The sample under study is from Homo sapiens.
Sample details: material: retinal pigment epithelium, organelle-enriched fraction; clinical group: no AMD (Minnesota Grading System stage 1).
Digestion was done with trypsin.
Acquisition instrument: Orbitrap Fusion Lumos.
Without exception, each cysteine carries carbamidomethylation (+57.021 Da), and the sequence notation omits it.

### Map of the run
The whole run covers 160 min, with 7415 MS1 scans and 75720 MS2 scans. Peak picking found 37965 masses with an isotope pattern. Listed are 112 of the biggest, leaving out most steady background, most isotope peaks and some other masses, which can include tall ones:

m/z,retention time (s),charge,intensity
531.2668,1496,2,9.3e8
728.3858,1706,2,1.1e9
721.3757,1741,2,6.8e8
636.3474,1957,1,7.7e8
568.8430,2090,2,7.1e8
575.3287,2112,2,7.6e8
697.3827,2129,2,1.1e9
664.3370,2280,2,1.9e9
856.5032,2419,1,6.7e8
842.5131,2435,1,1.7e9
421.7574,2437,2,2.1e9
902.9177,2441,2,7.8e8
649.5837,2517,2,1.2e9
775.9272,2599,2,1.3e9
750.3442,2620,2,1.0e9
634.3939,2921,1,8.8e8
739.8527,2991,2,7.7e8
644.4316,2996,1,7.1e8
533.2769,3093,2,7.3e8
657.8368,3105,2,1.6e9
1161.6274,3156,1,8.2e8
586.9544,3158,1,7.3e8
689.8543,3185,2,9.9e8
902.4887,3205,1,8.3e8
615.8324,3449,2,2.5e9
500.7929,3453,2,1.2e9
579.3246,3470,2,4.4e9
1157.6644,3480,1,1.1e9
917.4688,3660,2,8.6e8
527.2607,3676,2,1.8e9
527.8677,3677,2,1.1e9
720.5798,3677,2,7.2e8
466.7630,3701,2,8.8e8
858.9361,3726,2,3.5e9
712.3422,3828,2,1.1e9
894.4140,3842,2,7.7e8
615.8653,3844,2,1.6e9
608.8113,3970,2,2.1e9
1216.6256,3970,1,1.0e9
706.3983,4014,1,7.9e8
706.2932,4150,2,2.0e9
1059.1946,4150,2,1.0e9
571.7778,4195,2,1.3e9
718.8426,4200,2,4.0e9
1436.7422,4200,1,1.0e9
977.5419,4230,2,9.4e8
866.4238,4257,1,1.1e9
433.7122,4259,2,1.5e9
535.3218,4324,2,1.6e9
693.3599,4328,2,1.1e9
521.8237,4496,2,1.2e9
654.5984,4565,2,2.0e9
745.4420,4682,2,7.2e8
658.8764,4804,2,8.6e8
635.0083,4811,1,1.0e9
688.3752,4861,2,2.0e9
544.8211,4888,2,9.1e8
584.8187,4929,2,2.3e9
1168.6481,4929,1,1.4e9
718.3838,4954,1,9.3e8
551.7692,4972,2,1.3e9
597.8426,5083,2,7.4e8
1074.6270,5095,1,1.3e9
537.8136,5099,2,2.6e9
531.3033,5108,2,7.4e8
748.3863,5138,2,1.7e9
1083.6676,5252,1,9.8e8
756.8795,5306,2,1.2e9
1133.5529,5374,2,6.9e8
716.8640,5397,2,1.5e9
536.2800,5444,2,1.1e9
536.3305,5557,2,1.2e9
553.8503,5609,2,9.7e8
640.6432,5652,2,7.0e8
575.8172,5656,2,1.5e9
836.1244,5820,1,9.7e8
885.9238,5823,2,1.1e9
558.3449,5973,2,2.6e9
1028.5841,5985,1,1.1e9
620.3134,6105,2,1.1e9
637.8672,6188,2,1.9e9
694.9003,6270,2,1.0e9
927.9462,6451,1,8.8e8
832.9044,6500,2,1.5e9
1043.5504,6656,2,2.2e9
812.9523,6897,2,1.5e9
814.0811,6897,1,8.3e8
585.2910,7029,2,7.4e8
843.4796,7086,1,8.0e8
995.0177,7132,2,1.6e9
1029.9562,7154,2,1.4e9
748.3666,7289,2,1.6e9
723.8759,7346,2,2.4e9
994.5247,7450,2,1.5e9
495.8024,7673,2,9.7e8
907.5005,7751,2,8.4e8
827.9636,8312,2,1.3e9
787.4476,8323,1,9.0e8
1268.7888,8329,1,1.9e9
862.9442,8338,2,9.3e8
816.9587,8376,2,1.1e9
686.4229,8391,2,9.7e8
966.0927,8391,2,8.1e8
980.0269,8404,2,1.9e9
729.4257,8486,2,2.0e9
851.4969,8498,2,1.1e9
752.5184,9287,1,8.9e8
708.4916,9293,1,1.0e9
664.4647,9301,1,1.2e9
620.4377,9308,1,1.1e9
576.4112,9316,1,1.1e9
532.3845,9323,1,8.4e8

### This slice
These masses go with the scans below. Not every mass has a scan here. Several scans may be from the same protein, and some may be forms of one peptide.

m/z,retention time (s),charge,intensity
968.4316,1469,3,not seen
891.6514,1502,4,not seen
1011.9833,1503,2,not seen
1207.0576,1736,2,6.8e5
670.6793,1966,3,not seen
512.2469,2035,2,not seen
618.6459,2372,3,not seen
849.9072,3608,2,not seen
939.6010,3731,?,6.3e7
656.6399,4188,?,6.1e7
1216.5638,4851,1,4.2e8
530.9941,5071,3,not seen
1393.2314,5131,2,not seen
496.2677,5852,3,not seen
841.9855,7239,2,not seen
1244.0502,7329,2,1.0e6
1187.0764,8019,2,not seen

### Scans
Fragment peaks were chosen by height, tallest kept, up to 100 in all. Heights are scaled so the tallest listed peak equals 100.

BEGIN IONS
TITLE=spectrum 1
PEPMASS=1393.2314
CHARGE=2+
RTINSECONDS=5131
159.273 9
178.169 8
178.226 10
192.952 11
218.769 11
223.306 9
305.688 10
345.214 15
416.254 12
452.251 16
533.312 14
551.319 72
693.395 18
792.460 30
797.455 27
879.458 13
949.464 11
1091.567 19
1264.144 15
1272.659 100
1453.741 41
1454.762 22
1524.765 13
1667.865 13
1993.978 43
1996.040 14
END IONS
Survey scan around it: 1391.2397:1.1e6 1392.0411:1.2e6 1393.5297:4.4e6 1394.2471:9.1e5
Candidate: AAVPPGTVVPTEAAAPTEVTEGPGVAAPTK
Est. probability: 90%
Explained peaks: 345.214 is y3 | 416.254 is y4 | 797.455 is y9 | 1453.741 is y15 | 1524.765 is y16 | 1993.978 is y21 | 1272.659 is y27²⁺ | 693.395 is b8 | 792.460 is b9 | 1264.144 is y27-NH3²⁺ | 452.251 is internal PPGTV | 551.319 is internal PPGTVV

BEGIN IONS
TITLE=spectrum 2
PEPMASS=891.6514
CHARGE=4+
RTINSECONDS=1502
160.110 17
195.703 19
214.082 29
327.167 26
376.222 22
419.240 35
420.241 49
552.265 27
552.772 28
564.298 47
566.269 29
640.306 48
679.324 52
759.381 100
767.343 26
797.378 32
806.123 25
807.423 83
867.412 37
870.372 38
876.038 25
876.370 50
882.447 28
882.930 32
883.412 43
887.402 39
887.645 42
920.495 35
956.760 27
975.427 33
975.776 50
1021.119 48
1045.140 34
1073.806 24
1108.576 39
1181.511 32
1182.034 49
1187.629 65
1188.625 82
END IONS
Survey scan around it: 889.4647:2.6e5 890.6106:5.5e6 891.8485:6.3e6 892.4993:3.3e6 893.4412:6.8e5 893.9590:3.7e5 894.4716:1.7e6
Candidate: GSSLSAHGPEAHATETHCHETEESTIKDSTTQK
Est. probability: 90%
Explained peaks: 376.222 is y3 | 564.298 is y5 | 679.324 is y6 | 807.423 is y7 | 920.495 is y8 | 1108.576 is y10 | 867.412 is y15²⁺ | 1181.511 is y20²⁺ | 975.427 is y26³⁺ | 1021.119 is y27³⁺ | 1073.806 is y29³⁺ | 640.306 is b7 | 566.269 is b12²⁺ | 767.343 is b16²⁺ | 214.082 is b3-H2O | 327.167 is b4-H2O | 887.402 is p-NH3⁴⁺

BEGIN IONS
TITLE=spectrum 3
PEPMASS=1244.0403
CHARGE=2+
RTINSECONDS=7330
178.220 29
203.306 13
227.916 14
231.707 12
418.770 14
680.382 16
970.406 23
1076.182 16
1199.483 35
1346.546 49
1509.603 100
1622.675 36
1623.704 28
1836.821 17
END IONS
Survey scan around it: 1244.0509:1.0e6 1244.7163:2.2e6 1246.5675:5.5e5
Candidate: YSDGDLTLIYFGGDECSSGFQR
Est. probability: 90%
Explained peaks: 970.406 is y8 | 1199.483 is y11 | 1346.546 is y12 | 1509.603 is y13 | 1622.675 is y14 | 1836.821 is y16

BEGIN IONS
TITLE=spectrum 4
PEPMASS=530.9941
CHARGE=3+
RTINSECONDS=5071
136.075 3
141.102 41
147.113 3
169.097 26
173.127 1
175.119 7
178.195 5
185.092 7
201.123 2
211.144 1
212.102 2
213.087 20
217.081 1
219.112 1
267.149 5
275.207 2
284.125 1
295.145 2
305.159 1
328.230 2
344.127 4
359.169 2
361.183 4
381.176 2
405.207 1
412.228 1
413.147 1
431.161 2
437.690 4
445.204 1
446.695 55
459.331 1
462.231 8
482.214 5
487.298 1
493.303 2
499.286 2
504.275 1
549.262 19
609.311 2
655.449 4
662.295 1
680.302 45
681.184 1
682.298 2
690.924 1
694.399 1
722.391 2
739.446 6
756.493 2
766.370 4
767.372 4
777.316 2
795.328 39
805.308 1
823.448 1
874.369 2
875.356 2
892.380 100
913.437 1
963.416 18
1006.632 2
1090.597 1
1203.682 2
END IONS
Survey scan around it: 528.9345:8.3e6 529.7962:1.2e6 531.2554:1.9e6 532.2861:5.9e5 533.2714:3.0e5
Candidate: IPNFLHLTPVAIKK
Est. probability: 90%
Explained peaks: 147.113 is y1 | 275.207 is y2 | 459.331 is y4 | 655.449 is y6 | 328.230 is y6²⁺ | 756.493 is y7 | 1006.632 is y9 | 690.924 is y12²⁺ | 739.446 is y13²⁺ | 493.303 is y13³⁺ | 211.144 is b2 | 722.391 is b6 | 1203.682 is b11 | 694.399 is a6

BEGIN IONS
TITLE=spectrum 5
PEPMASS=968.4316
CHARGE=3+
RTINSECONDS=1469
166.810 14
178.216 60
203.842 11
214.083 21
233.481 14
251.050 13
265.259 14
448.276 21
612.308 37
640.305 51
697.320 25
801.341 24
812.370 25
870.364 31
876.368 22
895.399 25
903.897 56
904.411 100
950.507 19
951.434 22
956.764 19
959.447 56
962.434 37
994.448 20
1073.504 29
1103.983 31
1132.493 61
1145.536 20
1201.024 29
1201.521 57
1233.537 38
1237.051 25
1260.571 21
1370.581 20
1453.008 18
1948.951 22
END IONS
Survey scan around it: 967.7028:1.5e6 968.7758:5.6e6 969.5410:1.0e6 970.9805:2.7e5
Candidate: GSSLSAHGPEAHATETHCHETEESTIK
Est. probability: 90%
Explained peaks: 448.276 is y4 | 1073.504 is y9 | 1233.537 is y10 | 1370.581 is y11 | 1103.983 is y19²⁺ | 1132.493 is y20²⁺ | 1201.024 is y21²⁺ | 640.305 is b7 | 697.320 is b8 | 994.448 is b11 | 214.083 is b3-H2O | 612.308 is a7 | 962.434 is p-H2O³⁺ | 1201.521 is y21²⁺ iso1

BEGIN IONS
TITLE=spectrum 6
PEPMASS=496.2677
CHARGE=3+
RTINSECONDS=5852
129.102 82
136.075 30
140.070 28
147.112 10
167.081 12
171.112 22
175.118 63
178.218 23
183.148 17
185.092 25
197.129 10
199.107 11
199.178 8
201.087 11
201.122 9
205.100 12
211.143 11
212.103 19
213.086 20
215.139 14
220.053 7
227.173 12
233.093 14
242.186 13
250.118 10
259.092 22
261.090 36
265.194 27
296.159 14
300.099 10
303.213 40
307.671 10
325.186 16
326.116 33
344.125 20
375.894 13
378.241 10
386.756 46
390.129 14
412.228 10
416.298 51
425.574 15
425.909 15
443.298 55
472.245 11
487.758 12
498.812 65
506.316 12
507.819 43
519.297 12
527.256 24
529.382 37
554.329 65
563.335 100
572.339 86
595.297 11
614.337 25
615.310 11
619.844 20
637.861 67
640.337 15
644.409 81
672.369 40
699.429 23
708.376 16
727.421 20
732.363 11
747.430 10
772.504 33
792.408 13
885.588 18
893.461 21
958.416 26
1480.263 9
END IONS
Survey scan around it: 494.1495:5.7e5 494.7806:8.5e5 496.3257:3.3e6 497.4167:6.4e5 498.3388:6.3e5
Candidate: (pyro)-QTMEELKDLLKR
Est. probability: 99%
Explained peaks: 175.118 is y1 | 303.213 is y2 | 416.298 is y3 | 529.382 is y4 | 265.194 is y4²⁺ | 644.409 is y5 | 772.504 is y6 | 386.756 is y6²⁺ | 885.588 is y7 | 443.298 is y7²⁺ | 507.819 is y8²⁺ | 572.339 is y9²⁺ | 637.861 is y10²⁺ | 425.574 is y10³⁺ | 213.086 is b2 | 344.125 is b3 | 958.416 is b8 | 378.241 is y6-NH3²⁺ | 498.812 is y8-H2O²⁺ | 563.335 is y9-H2O²⁺ | 326.116 is b3-H2O | 185.092 is a2 | 205.100 is internal TM-CO | 227.173 is internal LL | 233.093 is internal TM | 242.186 is internal LK | 259.092 is internal EE | 261.090 is internal ME | 425.909 is y10³⁺ iso1

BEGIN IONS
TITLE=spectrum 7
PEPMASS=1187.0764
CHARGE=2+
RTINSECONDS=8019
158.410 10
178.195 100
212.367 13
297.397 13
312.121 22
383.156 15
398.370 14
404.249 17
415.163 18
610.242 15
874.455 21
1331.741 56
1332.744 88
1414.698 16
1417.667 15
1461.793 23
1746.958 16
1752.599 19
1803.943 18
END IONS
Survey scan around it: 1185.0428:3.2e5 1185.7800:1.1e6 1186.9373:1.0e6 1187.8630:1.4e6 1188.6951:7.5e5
Candidate: (pyro)-QEAASTGPGMEPETTATTILASVK
Est. probability: 60%
Explained peaks: 404.249 is y4 | 1331.741 is y13 | 312.121 is b3 | 383.156 is b4 | 610.242 is b7-H2O | 415.163 is internal PGME | 1332.744 is y13 iso1

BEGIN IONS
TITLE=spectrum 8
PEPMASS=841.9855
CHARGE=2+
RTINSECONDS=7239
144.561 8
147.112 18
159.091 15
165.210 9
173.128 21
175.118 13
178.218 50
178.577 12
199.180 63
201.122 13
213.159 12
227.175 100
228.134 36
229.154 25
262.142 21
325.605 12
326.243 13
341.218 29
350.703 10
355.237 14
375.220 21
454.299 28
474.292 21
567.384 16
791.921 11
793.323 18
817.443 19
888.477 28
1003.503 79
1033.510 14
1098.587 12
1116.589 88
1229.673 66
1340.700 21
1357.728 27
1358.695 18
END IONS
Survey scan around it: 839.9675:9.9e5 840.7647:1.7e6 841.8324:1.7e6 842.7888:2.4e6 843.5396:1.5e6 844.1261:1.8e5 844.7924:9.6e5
Candidate: LLVQLLDANQTVLDK
Est. probability: 99%
Explained peaks: 147.112 is y1 | 262.142 is y2 | 375.220 is y3 | 474.292 is y4 | 817.443 is y7 | 888.477 is y8 | 1003.503 is y9 | 1116.589 is y10 | 1229.673 is y11 | 1357.728 is y12 | 227.175 is b2 | 326.243 is b3 | 454.299 is b4 | 567.384 is b5 | 1098.587 is y10-H2O | 1340.700 is y12-NH3 | 199.180 is a2 | 173.128 is internal TV-CO | 201.122 is internal TV | 213.159 is internal LV | 228.134 is internal VQ | 341.218 is internal LVQ

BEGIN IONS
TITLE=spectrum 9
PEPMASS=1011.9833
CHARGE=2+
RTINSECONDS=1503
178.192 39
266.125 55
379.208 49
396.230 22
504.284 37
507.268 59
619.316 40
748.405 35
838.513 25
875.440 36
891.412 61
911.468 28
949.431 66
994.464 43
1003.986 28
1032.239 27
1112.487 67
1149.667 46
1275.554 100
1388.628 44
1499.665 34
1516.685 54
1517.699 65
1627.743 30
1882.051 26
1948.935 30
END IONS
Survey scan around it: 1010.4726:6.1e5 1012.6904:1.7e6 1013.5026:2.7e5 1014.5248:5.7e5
Candidate: LQHQQLYYSQDDSNRK
Est. probability: 99%
Explained peaks: 504.284 is y4 | 619.316 is y5 | 949.431 is y8 | 1112.487 is y9 | 1275.554 is y10 | 1388.628 is y11 | 1516.685 is y12 | 891.412 is y14²⁺ | 379.208 is b3 | 507.268 is b4 | 748.405 is b6 | 911.468 is b7 | 1499.665 is y12-NH3 | 1627.743 is y13-NH3 | 266.125 is internal QH | 1517.699 is y12 iso1

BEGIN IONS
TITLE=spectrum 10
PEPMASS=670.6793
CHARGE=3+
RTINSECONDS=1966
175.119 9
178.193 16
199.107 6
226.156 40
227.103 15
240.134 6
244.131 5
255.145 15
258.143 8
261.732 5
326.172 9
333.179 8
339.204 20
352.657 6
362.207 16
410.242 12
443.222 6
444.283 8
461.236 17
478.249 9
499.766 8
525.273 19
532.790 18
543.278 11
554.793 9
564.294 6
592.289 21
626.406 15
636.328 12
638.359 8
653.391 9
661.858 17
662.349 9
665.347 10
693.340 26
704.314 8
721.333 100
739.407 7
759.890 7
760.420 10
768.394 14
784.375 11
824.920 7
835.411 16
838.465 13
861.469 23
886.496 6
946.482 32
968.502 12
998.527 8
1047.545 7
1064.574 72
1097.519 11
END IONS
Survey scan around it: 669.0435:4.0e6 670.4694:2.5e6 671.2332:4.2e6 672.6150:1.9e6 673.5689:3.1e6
Candidate: RASYNEPKPEVTYISQK
Est. probability: 99%
Explained peaks: 362.207 is y3 | 638.359 is y5 | 739.407 is y6 | 1064.574 is y9 | 532.790 is y9²⁺ | 478.249 is b4 | 592.289 is b5 | 721.333 is b6 | 946.482 is b8 | 636.328 is b11²⁺ | 1047.545 is y9-NH3 | 352.657 is b6-NH3²⁺ | 564.294 is a5 | 693.340 is a6 | 226.156 is internal PK | 227.103 is internal EP | 326.172 is internal PEV

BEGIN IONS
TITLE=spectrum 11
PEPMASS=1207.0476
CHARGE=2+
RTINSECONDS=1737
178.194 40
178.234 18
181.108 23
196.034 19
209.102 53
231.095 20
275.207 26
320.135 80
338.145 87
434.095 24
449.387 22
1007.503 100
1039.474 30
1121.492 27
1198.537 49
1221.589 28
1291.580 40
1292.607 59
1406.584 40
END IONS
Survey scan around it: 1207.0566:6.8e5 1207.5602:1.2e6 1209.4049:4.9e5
Candidate: HAEPEQNWEAVDGSQTETEKK
Est. probability: 90%
Explained peaks: 275.207 is y2 | 1007.503 is y9 | 1221.589 is y11 | 1292.607 is y12 | 209.102 is b2 | 338.145 is b3 | 1291.580 is b11 | 1406.584 is b12 | 320.135 is b3-H2O | 181.108 is a2 | 1198.537 is p-NH3²⁺ | 231.095 is internal TE

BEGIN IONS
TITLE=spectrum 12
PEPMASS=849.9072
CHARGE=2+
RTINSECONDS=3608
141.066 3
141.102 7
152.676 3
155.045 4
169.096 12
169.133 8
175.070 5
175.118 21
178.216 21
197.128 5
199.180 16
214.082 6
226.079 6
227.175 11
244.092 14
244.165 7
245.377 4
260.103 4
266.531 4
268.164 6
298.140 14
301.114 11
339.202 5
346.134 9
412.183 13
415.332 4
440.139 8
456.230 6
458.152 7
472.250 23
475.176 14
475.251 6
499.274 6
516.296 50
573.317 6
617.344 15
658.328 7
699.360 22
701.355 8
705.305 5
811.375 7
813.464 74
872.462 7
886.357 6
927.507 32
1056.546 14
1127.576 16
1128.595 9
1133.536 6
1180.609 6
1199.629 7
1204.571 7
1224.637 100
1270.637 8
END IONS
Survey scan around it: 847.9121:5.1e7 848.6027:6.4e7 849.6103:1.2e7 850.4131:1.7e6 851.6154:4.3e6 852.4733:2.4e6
Candidate: SSGNEPAENPVTPMLR
Est. probability: 99%
Explained peaks: 175.118 is y1 | 516.296 is y4 | 617.344 is y5 | 813.464 is y7 | 927.507 is y8 | 1056.546 is y9 | 1127.576 is y10 | 1224.637 is y11 | 175.070 is b2 | 346.134 is b4 | 475.176 is b5 | 886.357 is b9 | 499.274 is y4-NH3 | 214.082 is b3-H2O | 458.152 is b5-NH3 | 141.102 is internal PA-CO | 169.096 is internal PA | 169.133 is internal PV-CO | 197.128 is internal PV | 226.079 is internal NE-H2O | 244.092 is internal NE | 298.140 is internal EPA | 301.114 is internal GNE | 412.183 is internal NEPA

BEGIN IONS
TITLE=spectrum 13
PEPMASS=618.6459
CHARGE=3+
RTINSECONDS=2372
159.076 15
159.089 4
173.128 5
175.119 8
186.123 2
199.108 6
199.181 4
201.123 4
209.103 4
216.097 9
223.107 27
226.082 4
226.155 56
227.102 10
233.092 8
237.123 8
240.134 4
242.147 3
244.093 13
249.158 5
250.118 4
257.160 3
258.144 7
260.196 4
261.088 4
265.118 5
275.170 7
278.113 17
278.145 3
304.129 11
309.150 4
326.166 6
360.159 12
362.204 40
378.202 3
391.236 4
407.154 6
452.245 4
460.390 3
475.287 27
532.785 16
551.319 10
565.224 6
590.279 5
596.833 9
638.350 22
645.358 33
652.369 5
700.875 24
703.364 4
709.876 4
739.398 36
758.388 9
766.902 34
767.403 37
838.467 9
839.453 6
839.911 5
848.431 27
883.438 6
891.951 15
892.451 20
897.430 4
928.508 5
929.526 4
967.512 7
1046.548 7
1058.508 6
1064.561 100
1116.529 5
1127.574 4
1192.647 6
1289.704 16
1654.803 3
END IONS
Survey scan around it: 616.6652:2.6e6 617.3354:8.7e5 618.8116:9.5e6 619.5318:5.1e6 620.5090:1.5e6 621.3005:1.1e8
Against scan 10, this peptide measures about 156.10 Da lighter. Recurring here: scan 10's y3, y5, y6, y9 and y9²⁺. Shifted by that mass: that scan's b6 to 565.224 (b5 here).
Candidate: ASYNEPKPEVTYISQK
Est. probability: 99%
Explained peaks: 275.170 is y2 | 362.204 is y3 | 475.287 is y4 | 638.350 is y5 | 739.398 is y6 | 838.467 is y7 | 967.512 is y8 | 1064.561 is y9 | 532.785 is y9²⁺ | 1192.647 is y10 | 596.833 is y10²⁺ | 1289.704 is y11 | 645.358 is y11²⁺ | 709.876 is y12²⁺ | 766.902 is y13²⁺ | 848.431 is y14²⁺ | 891.951 is y15²⁺ | 159.076 is b2 | 565.224 is b5 | 257.160 is y2-H2O | 258.144 is y2-NH3 | 1046.548 is y9-H2O | 700.875 is y12-H2O²⁺ | 758.388 is y13-NH3²⁺ | 839.911 is y14-NH3²⁺ | 883.438 is y15-NH3²⁺ | 304.129 is b3-H2O | 173.128 is internal VT-CO | 199.108 is internal EP-CO | 201.123 is internal VT | 216.097 is internal SQ | 226.082 is internal NE-H2O | 226.155 is internal PK | 227.102 is internal EP | 237.123 is internal TY-CO | 244.093 is internal NE | 250.118 is internal YN-CO | 265.118 is internal TY | 278.113 is internal YN | 378.202 is internal TYI | 407.154 is internal YNE | 551.319 is internal PKPEV | 590.279 is internal PEVTY | 652.369 is internal PKPEVT | 703.364 is internal PEVTYI | 767.403 is y13²⁺ iso1 | 892.451 is y15²⁺ iso1

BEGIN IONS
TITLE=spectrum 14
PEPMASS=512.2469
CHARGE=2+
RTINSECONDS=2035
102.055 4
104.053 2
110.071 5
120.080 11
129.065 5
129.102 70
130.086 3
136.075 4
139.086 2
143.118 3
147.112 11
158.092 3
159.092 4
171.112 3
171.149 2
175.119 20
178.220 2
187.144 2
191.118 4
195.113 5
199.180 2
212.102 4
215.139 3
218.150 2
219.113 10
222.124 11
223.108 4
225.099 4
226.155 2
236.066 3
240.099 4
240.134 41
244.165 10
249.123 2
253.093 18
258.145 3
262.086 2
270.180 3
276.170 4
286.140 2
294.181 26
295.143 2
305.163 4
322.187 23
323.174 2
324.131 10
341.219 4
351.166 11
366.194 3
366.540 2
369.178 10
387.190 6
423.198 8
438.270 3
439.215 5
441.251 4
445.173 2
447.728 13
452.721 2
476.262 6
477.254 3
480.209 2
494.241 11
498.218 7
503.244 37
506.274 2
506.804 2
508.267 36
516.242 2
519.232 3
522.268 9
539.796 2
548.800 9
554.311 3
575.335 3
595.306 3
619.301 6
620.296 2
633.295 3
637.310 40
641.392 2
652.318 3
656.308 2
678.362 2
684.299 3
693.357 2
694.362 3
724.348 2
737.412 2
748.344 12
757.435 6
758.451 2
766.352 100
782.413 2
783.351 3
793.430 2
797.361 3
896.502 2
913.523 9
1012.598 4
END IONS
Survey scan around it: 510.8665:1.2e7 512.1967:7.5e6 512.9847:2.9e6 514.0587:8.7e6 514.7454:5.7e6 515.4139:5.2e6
Candidate: EKEEWFR
Est. probability: 99%
Explained peaks: 175.119 is y1 | 322.187 is y2 | 508.267 is y3 | 637.310 is y4 | 766.352 is y5 | 447.728 is y6²⁺ | 258.145 is b2 | 387.190 is b3 | 158.092 is y1-NH3 | 305.163 is y2-NH3 | 619.301 is y4-H2O | 748.344 is y5-H2O | 439.215 is y6-NH3²⁺ | 240.134 is b2-H2O | 369.178 is b3-H2O | 498.218 is b4-H2O | 684.299 is b5-H2O | 102.055 is a1 | 503.244 is p-H2O²⁺ | 445.173 is internal EEW | 120.080 is immonium F | 159.092 is immonium W

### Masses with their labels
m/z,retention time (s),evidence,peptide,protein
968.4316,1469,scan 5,GSSLSAHGPEAHATETHCHETEESTIK,SLC16A4
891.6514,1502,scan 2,GSSLSAHGPEAHATETHCHETEESTIKDSTTQK,SLC16A4
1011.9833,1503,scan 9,LQHQQLYYSQDDSNRK,PKP4
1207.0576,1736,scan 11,HAEPEQNWEAVDGSQTETEKK,IGF2R
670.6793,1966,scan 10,RASYNEPKPEVTYISQK,TEX2
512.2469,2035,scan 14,EKEEWFR,TEX2
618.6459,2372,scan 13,ASYNEPKPEVTYISQK,TEX2
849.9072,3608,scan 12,SSGNEPAENPVTPMLR,NDUFAF7
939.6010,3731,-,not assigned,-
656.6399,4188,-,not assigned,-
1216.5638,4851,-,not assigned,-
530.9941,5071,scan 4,IPNFLHLTPVAIKK,MRPS35
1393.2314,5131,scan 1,AAVPPGTVVPTEAAAPTEVTEGPGVAAPTK,ARMCX2
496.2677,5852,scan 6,(pyro)-QTMEELKDLLKR,HGS
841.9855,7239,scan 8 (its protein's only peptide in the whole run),LLVQLLDANQTVLDK,FBXO27 (rests on one peptide)
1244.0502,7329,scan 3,YSDGDLTLIYFGGDECSSGFQR,IGF2R
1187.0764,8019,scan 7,(pyro)-QEAASTGPGMEPETTATTILASVK (uncertain),"PKP4, if the peptide is right"

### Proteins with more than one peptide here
- Scans 2 and 5: 2 peptides of Monocarboxylate transporter 5 (SLC16A4, O15374). These scans cover residues 212-244 of its 487 residues.
- Scans 3 and 11: 2 peptides of Cation-independent mannose-6-phosphate receptor (IGF2R, P11717). These scans cover residues 405-426 and 492-512 of its 2491 residues.
- Scans 10, 13 and 14: 3 peptides of Testis-expressed protein 2 (TEX2, Q8IWB9). These scans cover residues 591-607 and 696-702 of its 1127 residues.